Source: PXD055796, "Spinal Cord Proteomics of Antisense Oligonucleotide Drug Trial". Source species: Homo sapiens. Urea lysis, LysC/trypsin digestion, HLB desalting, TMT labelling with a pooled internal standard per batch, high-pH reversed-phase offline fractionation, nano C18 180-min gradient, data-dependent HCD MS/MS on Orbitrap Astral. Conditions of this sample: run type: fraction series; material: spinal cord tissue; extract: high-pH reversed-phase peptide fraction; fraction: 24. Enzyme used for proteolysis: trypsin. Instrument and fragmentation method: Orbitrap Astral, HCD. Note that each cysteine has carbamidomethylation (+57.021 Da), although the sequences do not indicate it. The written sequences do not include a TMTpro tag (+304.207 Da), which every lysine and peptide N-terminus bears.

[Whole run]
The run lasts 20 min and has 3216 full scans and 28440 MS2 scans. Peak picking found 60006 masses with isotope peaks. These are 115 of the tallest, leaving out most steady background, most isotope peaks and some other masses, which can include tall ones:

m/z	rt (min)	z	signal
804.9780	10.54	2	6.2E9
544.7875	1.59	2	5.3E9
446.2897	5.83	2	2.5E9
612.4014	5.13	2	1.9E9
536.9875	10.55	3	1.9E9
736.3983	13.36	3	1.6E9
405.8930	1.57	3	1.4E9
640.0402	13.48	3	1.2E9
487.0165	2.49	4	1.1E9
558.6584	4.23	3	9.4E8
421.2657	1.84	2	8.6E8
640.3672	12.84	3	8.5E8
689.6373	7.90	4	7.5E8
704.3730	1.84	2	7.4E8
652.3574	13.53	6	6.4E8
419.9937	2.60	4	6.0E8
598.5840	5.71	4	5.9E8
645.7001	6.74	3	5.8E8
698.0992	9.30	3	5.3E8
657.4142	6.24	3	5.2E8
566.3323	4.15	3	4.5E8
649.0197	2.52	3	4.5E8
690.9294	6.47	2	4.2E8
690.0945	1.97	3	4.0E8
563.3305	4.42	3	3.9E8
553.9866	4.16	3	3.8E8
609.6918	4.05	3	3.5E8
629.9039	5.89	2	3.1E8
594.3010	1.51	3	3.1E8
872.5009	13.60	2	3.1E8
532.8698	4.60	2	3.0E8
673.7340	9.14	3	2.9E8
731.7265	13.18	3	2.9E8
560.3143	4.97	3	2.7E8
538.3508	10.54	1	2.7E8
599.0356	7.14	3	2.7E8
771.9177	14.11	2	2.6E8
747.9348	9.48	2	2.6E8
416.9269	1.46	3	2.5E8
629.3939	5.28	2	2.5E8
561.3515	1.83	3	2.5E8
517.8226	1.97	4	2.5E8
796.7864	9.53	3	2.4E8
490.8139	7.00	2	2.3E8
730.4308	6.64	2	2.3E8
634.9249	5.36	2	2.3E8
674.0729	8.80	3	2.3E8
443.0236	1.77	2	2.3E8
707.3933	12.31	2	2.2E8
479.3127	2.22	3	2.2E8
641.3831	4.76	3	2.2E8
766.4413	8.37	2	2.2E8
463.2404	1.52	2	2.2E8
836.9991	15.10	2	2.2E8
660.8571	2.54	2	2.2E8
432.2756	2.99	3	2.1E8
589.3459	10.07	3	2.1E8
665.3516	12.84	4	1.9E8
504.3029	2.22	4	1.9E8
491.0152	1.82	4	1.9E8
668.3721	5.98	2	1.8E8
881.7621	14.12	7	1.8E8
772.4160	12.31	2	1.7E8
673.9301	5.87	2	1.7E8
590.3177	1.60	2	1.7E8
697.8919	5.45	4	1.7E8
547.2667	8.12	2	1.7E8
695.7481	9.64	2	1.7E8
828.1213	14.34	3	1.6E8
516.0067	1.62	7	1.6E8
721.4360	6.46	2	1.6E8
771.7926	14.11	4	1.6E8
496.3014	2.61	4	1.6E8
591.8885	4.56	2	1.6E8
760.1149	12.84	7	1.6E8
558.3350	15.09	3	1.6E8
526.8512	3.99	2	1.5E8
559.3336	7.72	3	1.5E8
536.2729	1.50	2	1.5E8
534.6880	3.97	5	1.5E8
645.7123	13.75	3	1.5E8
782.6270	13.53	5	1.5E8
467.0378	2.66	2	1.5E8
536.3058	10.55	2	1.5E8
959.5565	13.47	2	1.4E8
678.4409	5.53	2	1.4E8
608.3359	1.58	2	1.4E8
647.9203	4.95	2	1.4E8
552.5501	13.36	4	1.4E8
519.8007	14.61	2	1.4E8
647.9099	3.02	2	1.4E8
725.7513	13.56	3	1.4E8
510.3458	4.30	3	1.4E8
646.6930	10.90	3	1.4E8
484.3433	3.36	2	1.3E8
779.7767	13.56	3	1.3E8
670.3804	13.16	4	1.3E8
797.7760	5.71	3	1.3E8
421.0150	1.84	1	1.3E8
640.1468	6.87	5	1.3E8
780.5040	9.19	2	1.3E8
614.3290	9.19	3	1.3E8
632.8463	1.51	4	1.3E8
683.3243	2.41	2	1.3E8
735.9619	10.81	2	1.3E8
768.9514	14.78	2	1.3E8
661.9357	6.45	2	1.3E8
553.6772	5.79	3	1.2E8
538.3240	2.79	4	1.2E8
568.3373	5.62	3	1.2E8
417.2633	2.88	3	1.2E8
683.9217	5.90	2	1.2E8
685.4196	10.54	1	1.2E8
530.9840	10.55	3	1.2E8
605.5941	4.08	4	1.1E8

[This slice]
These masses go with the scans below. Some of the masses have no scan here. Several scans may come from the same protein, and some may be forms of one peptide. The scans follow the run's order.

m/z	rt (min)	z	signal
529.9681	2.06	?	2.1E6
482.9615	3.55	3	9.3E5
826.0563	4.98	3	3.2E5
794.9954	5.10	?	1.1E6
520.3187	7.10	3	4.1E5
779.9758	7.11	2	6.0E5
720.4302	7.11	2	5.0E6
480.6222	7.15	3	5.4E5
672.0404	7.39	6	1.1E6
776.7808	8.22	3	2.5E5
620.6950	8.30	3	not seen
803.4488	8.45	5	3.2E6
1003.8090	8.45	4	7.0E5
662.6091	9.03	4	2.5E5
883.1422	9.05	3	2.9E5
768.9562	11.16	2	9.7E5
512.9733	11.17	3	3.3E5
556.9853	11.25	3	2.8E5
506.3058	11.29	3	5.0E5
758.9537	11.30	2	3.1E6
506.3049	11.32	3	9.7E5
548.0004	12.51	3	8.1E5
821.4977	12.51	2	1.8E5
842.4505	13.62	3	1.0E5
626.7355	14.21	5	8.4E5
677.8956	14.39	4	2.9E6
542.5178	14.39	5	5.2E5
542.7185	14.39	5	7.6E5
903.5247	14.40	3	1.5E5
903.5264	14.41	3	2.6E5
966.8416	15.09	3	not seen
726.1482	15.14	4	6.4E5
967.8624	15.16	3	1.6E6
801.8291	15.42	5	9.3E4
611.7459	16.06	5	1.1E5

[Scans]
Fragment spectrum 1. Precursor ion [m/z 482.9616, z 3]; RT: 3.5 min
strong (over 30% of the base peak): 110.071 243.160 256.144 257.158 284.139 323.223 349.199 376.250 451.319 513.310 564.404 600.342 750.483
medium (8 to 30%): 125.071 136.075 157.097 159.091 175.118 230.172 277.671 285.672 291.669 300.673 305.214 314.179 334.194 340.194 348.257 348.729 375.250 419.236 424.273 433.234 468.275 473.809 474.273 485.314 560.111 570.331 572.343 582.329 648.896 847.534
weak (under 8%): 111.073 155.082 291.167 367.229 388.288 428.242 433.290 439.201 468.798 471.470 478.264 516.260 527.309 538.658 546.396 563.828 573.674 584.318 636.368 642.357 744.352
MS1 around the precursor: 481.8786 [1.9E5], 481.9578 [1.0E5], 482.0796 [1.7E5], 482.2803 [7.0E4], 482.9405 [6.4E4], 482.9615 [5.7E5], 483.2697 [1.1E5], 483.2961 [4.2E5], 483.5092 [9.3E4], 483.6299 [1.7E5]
Best match: AHSPWLK - confident
Protein: Complement C4-A (C4A, P0C0L4) (or a close relative)
Peak annotations:
ion	m/z
imm H	110.071
imm H isotope	111.073
imm W	159.091
int. PW-CO	256.144
b2(2+)	257.158
int. PW	284.139
b3-H2O(2+)	291.669
b3(2+)	300.673
cleaved tag	305.214
b4-H2O(2+)	340.194
a1	348.257
b4(2+)	349.199
y3-NH3(2+)	367.229
b1	376.250
y4(2+)	424.273
b5-H2O(2+)	433.234
y1	451.319
a2	485.314
b2	513.310
y6-H2O(2+)	527.309
y2-H2O	546.396
y2	564.404
a3	572.343
b3-H2O	582.329
b3	600.342
y3	750.483
y4	847.534

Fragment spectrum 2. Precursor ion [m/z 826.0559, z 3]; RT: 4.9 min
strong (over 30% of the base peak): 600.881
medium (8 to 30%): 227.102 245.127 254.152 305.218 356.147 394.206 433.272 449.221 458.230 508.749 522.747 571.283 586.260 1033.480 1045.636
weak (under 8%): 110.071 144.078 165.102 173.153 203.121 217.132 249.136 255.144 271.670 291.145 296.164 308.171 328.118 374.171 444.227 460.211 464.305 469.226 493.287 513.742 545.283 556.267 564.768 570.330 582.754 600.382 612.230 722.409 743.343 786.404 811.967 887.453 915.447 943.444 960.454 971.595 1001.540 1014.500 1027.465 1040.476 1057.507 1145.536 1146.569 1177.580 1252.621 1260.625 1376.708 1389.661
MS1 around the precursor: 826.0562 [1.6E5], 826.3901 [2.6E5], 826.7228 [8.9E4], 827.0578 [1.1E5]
Best match: QHESEEPFMPEERCLPR as its M+1 isotope - likely
Protein: Small membrane A-kinase anchor protein (C2orf88, Q9BSF0), if the peptide is right
Peak annotations:
ion	m/z
imm H	110.071
y2-NH3	255.144
int. EEP	356.147
int. EPF	374.171
b1	433.272
b5-H2O(2+)	449.221
b5(2+)	458.230
b6-H2O(2+)	513.742
b6(2+)	522.747
y4	545.283
b2	570.330
b4	786.404
a5	887.453
b5	915.447
b6-NH3	1027.465

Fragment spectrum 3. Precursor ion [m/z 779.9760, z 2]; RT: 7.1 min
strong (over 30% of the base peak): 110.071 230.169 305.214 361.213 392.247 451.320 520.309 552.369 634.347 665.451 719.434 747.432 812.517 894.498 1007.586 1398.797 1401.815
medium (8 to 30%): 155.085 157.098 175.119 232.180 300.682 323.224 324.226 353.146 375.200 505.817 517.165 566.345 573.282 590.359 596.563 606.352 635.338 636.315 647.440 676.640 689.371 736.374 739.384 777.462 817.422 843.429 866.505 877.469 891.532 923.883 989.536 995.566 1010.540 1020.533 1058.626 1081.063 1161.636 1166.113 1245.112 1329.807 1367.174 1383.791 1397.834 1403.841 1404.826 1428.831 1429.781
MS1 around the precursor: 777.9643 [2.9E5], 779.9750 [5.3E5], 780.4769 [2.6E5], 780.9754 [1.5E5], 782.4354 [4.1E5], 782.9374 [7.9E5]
Best match: SQNIFLTK - confident
Protein: Serine/threonine-protein kinase Nek1 (NEK1, Q96PY6)
Peak annotations:
ion	m/z
cleaved tag	305.214
int. NIF	375.200
b1	392.247
y1	451.320
b2	520.309
y2	552.369
a3	606.352
b3	634.347
y3-H2O	647.440
y3	665.451
a4	719.434
b4	747.432
y4	812.517
a5	866.505
b5-NH3	877.469
b5	894.498
b6	1007.586

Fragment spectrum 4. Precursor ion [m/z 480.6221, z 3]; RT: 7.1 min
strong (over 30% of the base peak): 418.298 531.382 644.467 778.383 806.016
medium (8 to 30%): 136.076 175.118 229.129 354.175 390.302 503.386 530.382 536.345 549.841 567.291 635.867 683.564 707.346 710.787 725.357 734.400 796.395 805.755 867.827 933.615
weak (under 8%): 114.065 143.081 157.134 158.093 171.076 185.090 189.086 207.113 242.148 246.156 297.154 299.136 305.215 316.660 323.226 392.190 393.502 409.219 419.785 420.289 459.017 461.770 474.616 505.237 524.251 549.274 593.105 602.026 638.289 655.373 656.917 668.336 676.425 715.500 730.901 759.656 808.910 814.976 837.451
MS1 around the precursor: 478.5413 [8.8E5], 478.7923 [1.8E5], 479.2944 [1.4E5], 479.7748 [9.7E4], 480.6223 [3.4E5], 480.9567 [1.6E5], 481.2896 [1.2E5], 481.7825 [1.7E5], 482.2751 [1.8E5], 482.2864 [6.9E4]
Best match: LIIAGTSAYAR - confident
Protein: Serine hydroxymethyltransferase, mitochondrial (SHMT2, P34897)
Peak annotations:
ion	m/z
imm Y	136.076
y1-NH3	158.093
int. TS-H2O	171.076
y1	175.118
int. TS	189.086
y2-NH3	229.129
int. IAG	242.148
y2	246.156
cleaved tag	305.215
y7-H2O(2+)	354.175
a1	390.302
y3-NH3	392.190
y3	409.219
b1	418.298
precursor-H2O(3+)	474.616
a2	503.386
b2	531.382
y5-H2O	549.274
y5	567.291
b3	644.467
y6	668.336
y7-H2O	707.346
b4	715.500
y7	725.357
y8-H2O	778.383
y8	796.395

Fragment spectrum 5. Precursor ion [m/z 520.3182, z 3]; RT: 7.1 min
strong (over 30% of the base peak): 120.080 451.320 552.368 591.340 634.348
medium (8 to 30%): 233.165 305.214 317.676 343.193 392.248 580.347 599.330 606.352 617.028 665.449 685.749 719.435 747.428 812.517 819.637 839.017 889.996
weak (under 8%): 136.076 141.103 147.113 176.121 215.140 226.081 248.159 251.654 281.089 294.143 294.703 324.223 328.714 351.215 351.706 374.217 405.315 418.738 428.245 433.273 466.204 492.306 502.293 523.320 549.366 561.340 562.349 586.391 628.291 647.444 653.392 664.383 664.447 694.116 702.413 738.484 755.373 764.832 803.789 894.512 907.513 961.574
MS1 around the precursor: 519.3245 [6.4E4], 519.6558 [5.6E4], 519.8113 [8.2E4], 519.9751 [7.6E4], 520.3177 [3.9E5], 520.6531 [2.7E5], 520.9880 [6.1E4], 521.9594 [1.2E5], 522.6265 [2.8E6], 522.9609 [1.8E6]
The same neutral mass as scan 3, in a different charge state and at about the same time. Shared peaks include that scan's b1, b3, b4, b5, y1, y2, y3 and y4.
Best match: SQNIFLTK - confident
Protein: Serine/threonine-protein kinase Nek1 (NEK1, Q96PY6)
Peak annotations:
ion	m/z
imm F	120.080
int. LT	215.140
cleaved tag	305.214
y3-H2O(2+)	324.223
b1	392.248
y1	451.320
a2	492.306
b2-H2O	502.293
y2	552.368
a3	606.352
b3	634.348
y3-H2O	647.444
y3	665.449
a4	719.435
b4	747.428
y4	812.517
b5	894.512

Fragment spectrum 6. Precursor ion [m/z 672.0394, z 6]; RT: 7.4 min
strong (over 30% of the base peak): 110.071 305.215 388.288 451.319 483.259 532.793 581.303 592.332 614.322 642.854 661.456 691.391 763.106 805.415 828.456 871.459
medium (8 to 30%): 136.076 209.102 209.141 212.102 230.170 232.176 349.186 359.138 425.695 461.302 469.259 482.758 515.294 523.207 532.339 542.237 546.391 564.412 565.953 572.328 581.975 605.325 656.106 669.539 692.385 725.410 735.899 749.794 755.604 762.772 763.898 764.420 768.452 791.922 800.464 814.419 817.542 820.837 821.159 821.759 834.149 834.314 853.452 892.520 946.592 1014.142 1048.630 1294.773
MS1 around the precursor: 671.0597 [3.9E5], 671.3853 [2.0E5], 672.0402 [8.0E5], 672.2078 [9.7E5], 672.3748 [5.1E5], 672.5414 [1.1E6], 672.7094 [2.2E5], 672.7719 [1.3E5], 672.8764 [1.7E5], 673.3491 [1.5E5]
Best match: ALSDHHVYLEGTLLKPNM[Oxidation]VTPGHACPIK - confident
Protein: Fructose-bisphosphate aldolase C (ALDOC, P09972)
Peak annotations:
ion	m/z
imm H	110.071
imm Y	136.076
int. HA	209.102
int. PN	212.102
cleaved tag	305.215
int. PNM[Oxidation]	359.138
y1	451.319
b6(2+)	483.259
y6(2+)	515.294
int. PGHAC	523.207
b7(2+)	532.793
y2-H2O	546.391
y2	564.412
y13(3+)	581.303
y8(2+)	592.332
b8-H2O(2+)	605.325
b8(2+)	614.322
y9(2+)	642.854
y3	661.456
b4	691.391
y10(2+)	692.385
y14(3+)	725.410
b15(3+)	762.772
y15(3+)	763.106
b11(2+)	763.898
b12-H2O(2+)	805.415
b12(2+)	814.419
b5	828.456
y13(2+)	871.459
y5	892.520

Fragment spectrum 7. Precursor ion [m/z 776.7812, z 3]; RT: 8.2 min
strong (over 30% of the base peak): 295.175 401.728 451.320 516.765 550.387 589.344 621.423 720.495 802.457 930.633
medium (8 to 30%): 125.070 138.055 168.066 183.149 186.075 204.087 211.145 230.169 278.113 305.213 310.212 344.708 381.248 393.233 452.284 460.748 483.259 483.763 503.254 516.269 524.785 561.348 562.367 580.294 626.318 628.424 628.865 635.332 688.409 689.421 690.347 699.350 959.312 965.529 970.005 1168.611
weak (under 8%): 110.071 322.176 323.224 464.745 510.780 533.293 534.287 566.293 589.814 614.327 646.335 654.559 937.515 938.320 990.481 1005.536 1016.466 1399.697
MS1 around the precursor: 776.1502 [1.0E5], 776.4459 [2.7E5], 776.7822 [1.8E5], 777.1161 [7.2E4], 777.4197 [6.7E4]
Best match: unidentified

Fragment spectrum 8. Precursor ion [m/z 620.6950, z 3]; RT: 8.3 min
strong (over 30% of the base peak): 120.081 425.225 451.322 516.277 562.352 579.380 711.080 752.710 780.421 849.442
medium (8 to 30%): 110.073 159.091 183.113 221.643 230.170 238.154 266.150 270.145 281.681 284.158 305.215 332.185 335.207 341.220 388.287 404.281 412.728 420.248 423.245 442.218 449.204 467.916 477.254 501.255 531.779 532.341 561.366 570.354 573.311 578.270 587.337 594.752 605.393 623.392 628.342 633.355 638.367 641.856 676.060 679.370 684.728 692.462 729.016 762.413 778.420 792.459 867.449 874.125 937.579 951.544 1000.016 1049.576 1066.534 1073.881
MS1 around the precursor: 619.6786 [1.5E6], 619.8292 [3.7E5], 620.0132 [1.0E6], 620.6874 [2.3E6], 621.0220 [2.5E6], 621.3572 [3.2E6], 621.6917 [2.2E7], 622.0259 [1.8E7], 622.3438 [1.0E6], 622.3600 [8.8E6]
Best match: TSWTSLSTIQK - confident
Protein: Tudor and KH domain-containing protein (TDRKH, Q9Y2W6)
Peak annotations:
ion	m/z
imm W	159.091
y2-NH3(2+)	281.681
cleaved tag	305.215
y1	451.322
y2-H2O	561.366
y2-NH3	562.352
y2	579.380
b3	679.370
y3	692.462
b4-H2O	762.413
b4	780.421
b5-H2O	849.442
b5	867.449
b7-H2O	1049.576

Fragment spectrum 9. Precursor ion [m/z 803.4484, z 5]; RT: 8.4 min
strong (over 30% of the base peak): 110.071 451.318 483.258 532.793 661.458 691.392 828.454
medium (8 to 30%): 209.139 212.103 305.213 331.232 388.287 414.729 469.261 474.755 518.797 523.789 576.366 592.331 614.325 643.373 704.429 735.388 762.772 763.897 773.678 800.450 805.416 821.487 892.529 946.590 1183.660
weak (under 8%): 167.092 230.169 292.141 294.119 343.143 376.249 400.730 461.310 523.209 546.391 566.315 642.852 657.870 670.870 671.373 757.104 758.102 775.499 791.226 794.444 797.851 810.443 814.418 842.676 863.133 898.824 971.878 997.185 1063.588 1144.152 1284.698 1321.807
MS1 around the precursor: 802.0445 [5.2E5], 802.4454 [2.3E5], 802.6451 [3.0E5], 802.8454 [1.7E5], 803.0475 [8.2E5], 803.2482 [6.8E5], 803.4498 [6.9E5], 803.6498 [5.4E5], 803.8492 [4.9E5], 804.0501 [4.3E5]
Best match: ALSDHHVYLEGTLLKPNMVTPGHACPIK as its M+2 isotope - confident
Protein: Fructose-bisphosphate aldolase C (ALDOC, P09972)
Peak annotations:
ion	m/z
imm H	110.071
int. PN	212.103
int. PGH	292.141
cleaved tag	305.213
y3(2+)	331.232
int. PNM	343.143
b1	376.249
b5(2+)	414.729
y1	451.318
b6(2+)	483.258
int. PGHAC	523.209
b7-H2O(2+)	523.789
b7(2+)	532.793
y2-H2O	546.391
b3	576.366
y8(2+)	592.331
b8(2+)	614.325
y9(2+)	642.852
y3	661.458
b9(2+)	670.870
b9(2+) isotope	671.373
b4	691.392
b10(2+)	735.388
b15(3+)	762.772
b11(2+)	763.897
b12-H2O(2+)	805.416
b5-H2O	810.443
b12(2+)	814.418
y4	821.487
b5	828.454
y5	892.529
y8	1183.660
y9	1284.698

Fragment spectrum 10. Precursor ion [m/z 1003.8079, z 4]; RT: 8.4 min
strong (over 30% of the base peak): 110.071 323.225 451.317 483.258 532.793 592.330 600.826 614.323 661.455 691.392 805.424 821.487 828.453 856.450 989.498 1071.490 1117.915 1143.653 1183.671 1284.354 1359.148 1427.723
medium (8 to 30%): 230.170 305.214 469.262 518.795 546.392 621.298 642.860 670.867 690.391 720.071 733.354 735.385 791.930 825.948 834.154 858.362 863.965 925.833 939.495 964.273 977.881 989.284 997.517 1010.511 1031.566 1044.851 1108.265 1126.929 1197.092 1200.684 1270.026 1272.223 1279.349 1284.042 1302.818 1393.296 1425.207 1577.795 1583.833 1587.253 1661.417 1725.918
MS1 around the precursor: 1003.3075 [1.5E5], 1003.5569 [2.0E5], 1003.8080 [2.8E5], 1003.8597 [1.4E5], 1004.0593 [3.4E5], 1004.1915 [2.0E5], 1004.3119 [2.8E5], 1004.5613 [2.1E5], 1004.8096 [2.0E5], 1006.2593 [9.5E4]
Best match: ALSDHHVYLEGTLLKPNMVTPGHACPIK as its M+1 isotope - confident
Protein: Fructose-bisphosphate aldolase C (ALDOC, P09972)
Peak annotations:
ion	m/z
imm H	110.071
cleaved tag	305.214
y1	451.317
b6(2+)	483.258
b7(2+)	532.793
y2-H2O	546.392
y8(2+)	592.330
b8(2+)	614.323
y9(2+)	642.860
y3	661.455
b9(2+)	670.867
b4	691.392
y14(3+)	720.071
b10(2+)	735.385
b12-H2O(2+)	805.424
y4	821.487
b5	828.453
b15(2+)	1143.653
y13	1725.918

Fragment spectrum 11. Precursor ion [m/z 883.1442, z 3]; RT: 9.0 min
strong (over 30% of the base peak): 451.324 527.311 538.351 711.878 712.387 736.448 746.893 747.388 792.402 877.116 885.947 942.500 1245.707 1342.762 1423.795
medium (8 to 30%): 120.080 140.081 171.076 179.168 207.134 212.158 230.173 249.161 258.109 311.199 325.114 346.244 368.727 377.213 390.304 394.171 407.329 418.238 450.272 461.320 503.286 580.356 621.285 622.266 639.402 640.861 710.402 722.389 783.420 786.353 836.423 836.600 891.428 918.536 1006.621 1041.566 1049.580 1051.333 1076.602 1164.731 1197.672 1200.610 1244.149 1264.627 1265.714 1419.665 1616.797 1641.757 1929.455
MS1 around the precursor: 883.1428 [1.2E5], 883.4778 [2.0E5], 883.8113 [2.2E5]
Best match: RYPNVFGIGDCTNLPTSK - probable
Protein: Sulfide:quinone oxidoreductase, mitochondrial (SQOR, Q9Y6N5)
Peak annotations:
ion	m/z
imm F	120.080
y3-H2O(2+)	311.199
y4(2+)	368.727
b4(2+)	418.238
y1	451.324
b1	461.320
y2	538.351
y3	639.402
b10(2+)	712.387
y4	736.448
y11-NH3(2+)	746.893
b11(2+)	792.402
b13-NH3(2+)	891.428

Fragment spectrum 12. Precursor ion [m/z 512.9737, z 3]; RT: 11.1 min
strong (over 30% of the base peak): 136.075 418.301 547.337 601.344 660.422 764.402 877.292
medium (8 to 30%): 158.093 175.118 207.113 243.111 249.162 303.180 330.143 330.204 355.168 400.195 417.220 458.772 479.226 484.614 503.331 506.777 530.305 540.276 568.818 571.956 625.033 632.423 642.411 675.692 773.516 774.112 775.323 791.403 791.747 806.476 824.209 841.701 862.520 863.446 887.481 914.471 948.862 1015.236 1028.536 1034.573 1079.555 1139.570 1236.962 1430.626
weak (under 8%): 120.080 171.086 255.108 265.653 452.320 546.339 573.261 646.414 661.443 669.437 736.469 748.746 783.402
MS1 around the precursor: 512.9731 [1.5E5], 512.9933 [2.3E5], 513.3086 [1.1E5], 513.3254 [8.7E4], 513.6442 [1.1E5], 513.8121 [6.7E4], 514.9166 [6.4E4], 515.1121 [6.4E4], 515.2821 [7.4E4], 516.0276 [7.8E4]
Best match: LEIIYAINQR - confident
Protein: Glycogen phosphorylase, brain form (PYGB, P11216)
Peak annotations:
ion	m/z
imm Y	136.075
y1-NH3	158.093
y1	175.118
int. NQ	243.111
y4(2+)	265.653
y2	303.180
y3-NH3	400.195
y3	417.220
b1	418.301
y4	530.305
b2	547.337
y5	601.344
a3	632.423
b3-H2O	642.411
b3	660.422
y6	764.402
b4	773.516

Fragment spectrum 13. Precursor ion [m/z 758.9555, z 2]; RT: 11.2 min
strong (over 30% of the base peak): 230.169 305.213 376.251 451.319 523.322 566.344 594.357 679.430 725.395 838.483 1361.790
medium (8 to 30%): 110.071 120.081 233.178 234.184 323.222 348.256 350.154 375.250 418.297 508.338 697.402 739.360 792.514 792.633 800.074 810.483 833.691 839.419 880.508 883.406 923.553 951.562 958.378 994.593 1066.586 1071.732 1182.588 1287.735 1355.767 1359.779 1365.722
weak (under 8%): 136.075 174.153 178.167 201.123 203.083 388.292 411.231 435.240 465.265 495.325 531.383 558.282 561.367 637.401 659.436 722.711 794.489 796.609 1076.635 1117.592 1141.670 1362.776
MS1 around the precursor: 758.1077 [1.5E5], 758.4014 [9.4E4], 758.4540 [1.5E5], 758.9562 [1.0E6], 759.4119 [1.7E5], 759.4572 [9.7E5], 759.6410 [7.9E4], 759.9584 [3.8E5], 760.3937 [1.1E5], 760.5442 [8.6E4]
Best match: AFAMIIDK - confident
Protein: Poly(rC)-binding protein 1 (PCBP1, Q15365) (or a close relative)
Peak annotations:
ion	m/z
imm F	120.081
int. AM	203.083
cleaved tag	305.213
a1	348.256
int. FAM	350.154
b1	376.251
y1	451.319
a2	495.325
b2	523.322
y2	566.344
b3	594.357
y3	679.430
a4	697.402
b4	725.395
y4	792.514
a5	810.483
b5	838.483
y5	923.553
b6	951.562
y6	994.593
b7	1066.586
y7	1141.670

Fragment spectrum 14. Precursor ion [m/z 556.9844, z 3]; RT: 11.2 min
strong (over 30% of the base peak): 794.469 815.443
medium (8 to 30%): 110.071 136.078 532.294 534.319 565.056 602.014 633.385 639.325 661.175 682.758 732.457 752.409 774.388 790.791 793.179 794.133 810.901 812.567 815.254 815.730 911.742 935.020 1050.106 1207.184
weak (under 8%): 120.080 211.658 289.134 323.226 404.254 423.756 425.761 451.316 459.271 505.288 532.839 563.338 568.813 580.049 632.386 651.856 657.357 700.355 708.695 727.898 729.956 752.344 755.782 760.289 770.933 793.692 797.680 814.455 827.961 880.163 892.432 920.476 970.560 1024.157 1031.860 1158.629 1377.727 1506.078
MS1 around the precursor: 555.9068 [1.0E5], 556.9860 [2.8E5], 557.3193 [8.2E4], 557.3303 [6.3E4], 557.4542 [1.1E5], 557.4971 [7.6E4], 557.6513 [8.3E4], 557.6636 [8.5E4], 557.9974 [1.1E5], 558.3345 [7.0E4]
Best match: SAAVVNAIGLYMR - probable
Protein: Rho guanine nucleotide exchange factor 1 (ARHGEF1, Q92888)
Peak annotations:
ion	m/z
imm Y	136.078
y2-NH3	289.134
b3	534.319
b4	633.385
y5	639.325
b5	732.457
y6	752.409

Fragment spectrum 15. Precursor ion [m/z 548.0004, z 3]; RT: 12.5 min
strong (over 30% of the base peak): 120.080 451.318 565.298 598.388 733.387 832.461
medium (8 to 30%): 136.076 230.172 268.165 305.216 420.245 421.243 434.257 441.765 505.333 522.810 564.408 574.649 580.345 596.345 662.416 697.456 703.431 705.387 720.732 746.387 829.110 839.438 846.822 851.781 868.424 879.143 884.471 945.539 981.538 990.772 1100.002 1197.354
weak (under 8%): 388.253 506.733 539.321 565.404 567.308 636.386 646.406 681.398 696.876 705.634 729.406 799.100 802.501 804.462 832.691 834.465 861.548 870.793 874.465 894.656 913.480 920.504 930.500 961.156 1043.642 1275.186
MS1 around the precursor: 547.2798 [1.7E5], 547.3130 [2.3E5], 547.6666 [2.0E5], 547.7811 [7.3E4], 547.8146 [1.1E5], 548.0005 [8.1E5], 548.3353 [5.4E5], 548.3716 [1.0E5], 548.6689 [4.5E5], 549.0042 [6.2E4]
Best match: EMPAVLVFK - confident
Protein: Protein disulfide-isomerase TMX3 (TMX3, Q96JJ7)
Peak annotations:
ion	m/z
imm F	120.080
int. PAV	268.165
cleaved tag	305.216
b1	434.257
y1	451.318
b2	565.298
y2	598.388
y3	697.456
b4	733.387
a5	804.462
b5	832.461
b6	945.539

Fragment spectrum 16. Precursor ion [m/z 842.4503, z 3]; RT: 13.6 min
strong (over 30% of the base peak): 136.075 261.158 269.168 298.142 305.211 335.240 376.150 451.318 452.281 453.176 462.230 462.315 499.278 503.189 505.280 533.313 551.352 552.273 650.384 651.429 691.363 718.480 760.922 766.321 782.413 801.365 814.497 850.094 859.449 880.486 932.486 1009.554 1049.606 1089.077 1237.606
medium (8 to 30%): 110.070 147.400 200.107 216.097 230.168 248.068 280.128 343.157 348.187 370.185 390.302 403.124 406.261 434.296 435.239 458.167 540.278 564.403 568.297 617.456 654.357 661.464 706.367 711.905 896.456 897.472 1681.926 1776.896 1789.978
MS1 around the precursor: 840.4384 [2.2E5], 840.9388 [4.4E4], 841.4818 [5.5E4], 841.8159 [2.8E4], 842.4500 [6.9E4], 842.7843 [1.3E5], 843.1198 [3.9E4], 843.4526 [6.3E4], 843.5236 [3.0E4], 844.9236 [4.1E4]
Best match: FVACGGLDNICSIYSLK - confident
Protein: Guanine nucleotide-binding protein G(I)/G(S)/G(T) subunit beta-2 (GNB2, P62879)
Peak annotations:
ion	m/z
imm Y	136.075
cleaved tag	305.211
int. LDN	343.157
y1-NH3	434.296
y1	451.318
b1	452.281
int. DNIC	503.189
b2	551.352
y2	564.403
y3	651.429
b4	782.413
y4	814.497
b6	896.456
b7	1009.554

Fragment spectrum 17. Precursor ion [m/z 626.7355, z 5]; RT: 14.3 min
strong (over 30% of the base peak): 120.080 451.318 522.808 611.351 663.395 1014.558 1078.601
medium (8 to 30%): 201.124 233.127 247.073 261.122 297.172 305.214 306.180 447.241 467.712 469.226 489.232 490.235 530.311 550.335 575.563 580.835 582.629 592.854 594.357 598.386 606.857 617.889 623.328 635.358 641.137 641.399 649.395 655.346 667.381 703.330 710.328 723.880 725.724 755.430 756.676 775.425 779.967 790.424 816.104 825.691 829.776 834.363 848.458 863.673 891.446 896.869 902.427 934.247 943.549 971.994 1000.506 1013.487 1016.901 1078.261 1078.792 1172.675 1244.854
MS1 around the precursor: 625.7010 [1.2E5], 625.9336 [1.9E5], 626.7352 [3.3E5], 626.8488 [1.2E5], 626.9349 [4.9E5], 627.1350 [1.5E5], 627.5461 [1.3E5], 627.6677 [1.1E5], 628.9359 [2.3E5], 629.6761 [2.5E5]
Best match: CFKPALPYLDVDMMDICK as its M+1 isotope - probable
Protein: COP9 signalosome complex subunit 3 (COPS3, Q9UNS2)
Peak annotations:
ion	m/z
imm F	120.080
cleaved tag	305.214
y2(2+)	306.180
y1	451.318
int. PYLD	489.232
b3(2+)	522.808
b5(2+)	606.857
y2	611.351
b6(2+)	663.395
int. PYLDVD	703.330
y12(2+)	902.427
b12(2+)	1014.558

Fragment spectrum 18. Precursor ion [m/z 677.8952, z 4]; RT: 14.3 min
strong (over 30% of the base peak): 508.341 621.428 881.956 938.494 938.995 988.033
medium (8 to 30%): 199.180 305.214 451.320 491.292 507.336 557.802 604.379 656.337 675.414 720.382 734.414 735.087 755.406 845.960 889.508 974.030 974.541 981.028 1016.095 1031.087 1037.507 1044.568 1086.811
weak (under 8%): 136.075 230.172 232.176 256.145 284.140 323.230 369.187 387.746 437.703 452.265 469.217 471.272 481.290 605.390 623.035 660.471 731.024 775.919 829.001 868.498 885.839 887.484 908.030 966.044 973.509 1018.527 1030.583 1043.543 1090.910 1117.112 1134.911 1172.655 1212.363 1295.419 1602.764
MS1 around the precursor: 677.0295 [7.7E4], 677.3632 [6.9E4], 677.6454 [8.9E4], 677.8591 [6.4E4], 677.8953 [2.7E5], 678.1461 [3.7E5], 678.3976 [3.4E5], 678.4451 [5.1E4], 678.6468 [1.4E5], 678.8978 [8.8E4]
Best match: WLAVDYENVRPDIVLLGK - confident
Protein: Ornithine aminotransferase, mitochondrial (OAT, P04181)
Peak annotations:
ion	m/z
imm Y	136.075
cleaved tag	305.214
int. RPD	369.187
y1	451.320
b1	491.292
y2	508.341
b2	604.379
y3	621.428
b3	675.414
b10(2+)	775.919
y12(2+)	829.001
b12(2+)	881.956
b5	889.508
b13(2+)	938.494
b13(2+) isotope	938.995
b14(2+)	988.033
b15(2+)	1044.568

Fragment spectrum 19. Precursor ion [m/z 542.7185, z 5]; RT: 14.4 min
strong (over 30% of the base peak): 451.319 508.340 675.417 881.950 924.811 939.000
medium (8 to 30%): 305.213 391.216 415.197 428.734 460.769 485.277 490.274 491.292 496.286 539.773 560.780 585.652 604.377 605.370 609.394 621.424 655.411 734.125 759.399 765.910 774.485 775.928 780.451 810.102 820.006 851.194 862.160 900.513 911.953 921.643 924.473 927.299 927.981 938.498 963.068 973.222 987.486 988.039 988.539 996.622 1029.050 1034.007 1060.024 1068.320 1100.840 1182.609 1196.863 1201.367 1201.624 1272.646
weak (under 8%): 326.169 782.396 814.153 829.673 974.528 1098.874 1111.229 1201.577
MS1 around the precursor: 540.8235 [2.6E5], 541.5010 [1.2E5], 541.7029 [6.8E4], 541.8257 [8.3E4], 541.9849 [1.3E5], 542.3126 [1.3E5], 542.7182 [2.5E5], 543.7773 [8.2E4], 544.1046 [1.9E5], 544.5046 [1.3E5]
Best match: WLAVDYENVRPDIVLLGK as its M+1 isotope - confident
Protein: Ornithine aminotransferase, mitochondrial (OAT, P04181)
Peak annotations:
ion	m/z
cleaved tag	305.213
int. PDI	326.169
y1	451.319
b1	491.292
y2	508.340
b2	604.377
y3	621.424
b3	675.417
b4	774.485
b10(2+)	775.928
y12-H2O(2+)	820.006
b12(2+)	881.950
b13(2+)	938.498
b13(2+) isotope	939.000
b14(2+)	988.039
b14(2+) isotope	988.539

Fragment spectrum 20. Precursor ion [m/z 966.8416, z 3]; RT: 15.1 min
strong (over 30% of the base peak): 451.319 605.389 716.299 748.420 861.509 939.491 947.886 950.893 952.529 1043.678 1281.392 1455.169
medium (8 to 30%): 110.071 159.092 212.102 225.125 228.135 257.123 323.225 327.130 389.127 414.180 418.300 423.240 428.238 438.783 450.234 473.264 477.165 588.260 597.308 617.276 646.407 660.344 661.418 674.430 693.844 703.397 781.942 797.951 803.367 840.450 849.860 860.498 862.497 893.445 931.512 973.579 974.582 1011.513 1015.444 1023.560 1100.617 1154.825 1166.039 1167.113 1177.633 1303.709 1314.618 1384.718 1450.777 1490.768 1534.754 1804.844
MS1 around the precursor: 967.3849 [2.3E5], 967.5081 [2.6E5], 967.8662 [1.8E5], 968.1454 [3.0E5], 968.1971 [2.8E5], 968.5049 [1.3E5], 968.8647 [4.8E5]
Best match: LSQDILCDALQQWACNNIK - probable
Protein: Small membrane A-kinase anchor protein (C2orf88, Q9BSF0)
Peak annotations:
ion	m/z
imm W	159.092
int. CNN	389.127
b1	418.300
y1	451.319
a3	605.389
y3-NH3	661.418
b4	748.420
b5	861.509
y5	952.529
b6	974.582
y6	1023.560

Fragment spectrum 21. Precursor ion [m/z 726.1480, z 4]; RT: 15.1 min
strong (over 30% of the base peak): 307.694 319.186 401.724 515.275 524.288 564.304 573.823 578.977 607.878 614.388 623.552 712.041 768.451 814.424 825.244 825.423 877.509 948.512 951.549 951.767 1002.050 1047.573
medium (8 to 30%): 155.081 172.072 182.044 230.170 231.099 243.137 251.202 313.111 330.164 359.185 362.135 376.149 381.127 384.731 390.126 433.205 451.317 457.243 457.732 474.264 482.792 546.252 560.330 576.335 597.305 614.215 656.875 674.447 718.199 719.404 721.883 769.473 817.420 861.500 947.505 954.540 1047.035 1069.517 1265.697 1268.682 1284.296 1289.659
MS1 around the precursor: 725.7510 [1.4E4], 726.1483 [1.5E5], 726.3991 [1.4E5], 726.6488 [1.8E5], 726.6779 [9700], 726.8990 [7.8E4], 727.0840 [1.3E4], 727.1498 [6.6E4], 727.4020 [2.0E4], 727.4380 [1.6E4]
Best match: WLDTQVVLAMPYDTPVPGYK - probable
Protein: Glycogen phosphorylase, brain form (PYGB, P11216)
Peak annotations:
ion	m/z
y2(2+)	307.694
y4(2+)	384.731
y1	451.317
y6(2+)	482.792
y2	614.388
b3	719.404
precursor-NH3(4+)	721.883
y4	768.451
b5	948.512
b6	1047.573

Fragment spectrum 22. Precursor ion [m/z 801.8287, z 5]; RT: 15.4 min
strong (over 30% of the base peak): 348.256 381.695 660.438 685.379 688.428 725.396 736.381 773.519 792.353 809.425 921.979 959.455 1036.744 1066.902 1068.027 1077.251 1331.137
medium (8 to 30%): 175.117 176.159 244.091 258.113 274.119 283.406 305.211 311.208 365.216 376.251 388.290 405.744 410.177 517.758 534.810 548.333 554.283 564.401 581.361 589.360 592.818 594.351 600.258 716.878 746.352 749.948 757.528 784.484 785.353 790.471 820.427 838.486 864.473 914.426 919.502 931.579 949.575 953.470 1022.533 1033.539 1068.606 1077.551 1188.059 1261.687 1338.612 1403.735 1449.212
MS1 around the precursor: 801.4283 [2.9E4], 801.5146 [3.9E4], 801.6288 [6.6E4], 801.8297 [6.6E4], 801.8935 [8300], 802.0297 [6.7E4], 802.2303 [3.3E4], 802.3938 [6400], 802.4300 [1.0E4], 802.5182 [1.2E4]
Best match: AFAMIIDKLEEDINSSM[Oxidation]TNSTAASRPPVTLR as its M+2 isotope - probable
Protein: Poly(rC)-binding protein 1 (PCBP1, Q15365)
Peak annotations:
ion	m/z
y1	175.117
cleaved tag	305.211
a1	348.256
b1	376.251
b3	594.351
y13(2+)	685.379
b4	725.396
b8(2+)	749.948
y15(2+)	809.425
b5	838.486
y18(2+)	953.470
y22-NH3(2+)	1188.059

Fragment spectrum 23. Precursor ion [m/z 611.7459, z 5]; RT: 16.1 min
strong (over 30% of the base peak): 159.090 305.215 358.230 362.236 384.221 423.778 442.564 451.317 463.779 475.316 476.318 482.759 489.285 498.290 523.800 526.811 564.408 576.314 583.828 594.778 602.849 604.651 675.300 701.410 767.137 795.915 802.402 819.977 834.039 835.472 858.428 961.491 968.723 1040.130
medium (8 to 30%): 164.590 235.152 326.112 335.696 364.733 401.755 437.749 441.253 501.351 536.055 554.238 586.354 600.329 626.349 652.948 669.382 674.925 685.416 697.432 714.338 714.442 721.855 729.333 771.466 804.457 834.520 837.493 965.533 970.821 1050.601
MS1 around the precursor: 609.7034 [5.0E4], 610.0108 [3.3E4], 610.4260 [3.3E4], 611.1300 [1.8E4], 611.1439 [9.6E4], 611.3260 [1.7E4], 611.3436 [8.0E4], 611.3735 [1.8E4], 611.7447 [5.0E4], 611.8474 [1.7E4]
Best match: unidentified

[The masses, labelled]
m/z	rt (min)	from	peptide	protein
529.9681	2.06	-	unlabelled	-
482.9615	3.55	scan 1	AHSPWLK	C4A (or a close relative)
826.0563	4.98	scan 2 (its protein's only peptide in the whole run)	QHESEEPFMPEERCLPR as its M+1 isotope (uncertain)	C2orf88, if the peptide is right (rests on one peptide)
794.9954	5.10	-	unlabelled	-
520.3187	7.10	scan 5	SQNIFLTK	NEK1
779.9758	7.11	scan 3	SQNIFLTK	NEK1
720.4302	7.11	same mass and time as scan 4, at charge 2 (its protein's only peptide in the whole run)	LIIAGTSAYAR	SHMT2 (rests on one peptide)
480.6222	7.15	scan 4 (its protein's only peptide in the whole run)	LIIAGTSAYAR	SHMT2 (rests on one peptide)
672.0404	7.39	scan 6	ALSDHHVYLEGTLLKPNM[Oxidation]VTPGHACPIK	ALDOC
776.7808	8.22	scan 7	unlabelled	-
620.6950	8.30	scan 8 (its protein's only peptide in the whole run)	TSWTSLSTIQK	TDRKH (rests on one peptide)
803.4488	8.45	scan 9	ALSDHHVYLEGTLLKPNMVTPGHACPIK as its M+2 isotope	ALDOC
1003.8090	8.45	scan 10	ALSDHHVYLEGTLLKPNMVTPGHACPIK as its M+1 isotope	ALDOC
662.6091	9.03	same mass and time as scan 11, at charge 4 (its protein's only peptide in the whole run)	RYPNVFGIGDCTNLPTSK	SQOR (rests on one peptide)
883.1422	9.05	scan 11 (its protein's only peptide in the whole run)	RYPNVFGIGDCTNLPTSK	SQOR (rests on one peptide)
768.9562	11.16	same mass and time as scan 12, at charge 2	LEIIYAINQR	PYGB
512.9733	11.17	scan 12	LEIIYAINQR	PYGB
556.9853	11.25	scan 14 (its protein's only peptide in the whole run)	SAAVVNAIGLYMR	ARHGEF1 (rests on one peptide)
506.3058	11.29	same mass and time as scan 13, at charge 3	AFAMIIDK	PCBP1 (or a close relative)
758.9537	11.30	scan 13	AFAMIIDK	PCBP1 (or a close relative)
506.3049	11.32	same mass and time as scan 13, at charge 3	AFAMIIDK	PCBP1 (or a close relative)
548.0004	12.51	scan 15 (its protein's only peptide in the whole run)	EMPAVLVFK	TMX3 (rests on one peptide)
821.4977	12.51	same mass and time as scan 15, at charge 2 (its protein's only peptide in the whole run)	EMPAVLVFK	TMX3 (rests on one peptide)
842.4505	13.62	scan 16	FVACGGLDNICSIYSLK	GNB2
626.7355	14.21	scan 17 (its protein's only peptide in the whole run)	CFKPALPYLDVDMMDICK as its M+1 isotope	COPS3 (rests on one peptide)
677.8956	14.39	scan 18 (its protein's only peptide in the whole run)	WLAVDYENVRPDIVLLGK	OAT (rests on one peptide)
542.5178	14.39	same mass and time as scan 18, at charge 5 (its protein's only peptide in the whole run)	WLAVDYENVRPDIVLLGK	OAT (rests on one peptide)
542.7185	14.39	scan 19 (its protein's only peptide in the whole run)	WLAVDYENVRPDIVLLGK as its M+1 isotope	OAT (rests on one peptide)
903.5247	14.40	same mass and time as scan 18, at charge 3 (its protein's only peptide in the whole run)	WLAVDYENVRPDIVLLGK	OAT (rests on one peptide)
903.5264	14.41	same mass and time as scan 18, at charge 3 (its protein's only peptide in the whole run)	WLAVDYENVRPDIVLLGK	OAT (rests on one peptide)
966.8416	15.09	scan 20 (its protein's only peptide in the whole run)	LSQDILCDALQQWACNNIK	C2orf88 (rests on one peptide)
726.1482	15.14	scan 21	WLDTQVVLAMPYDTPVPGYK	PYGB
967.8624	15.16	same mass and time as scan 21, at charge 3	WLDTQVVLAMPYDTPVPGYK	PYGB
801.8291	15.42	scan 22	AFAMIIDKLEEDINSSM[Oxidation]TNSTAASRPPVTLR as its M+2 isotope	PCBP1
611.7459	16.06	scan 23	unlabelled	-

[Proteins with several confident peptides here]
- Scans 12 and 21: 2 peptides of Glycogen phosphorylase, brain form (PYGB, P11216). These scans cover residues 216-235 and 401-410 of its 843 residues.
- Scans 13 and 22: 2 peptides of Poly(rC)-binding protein 1 (PCBP1, Q15365). These scans cover residues 71-101 of its 356 residues. 1 of the peptides could also come from a close relative.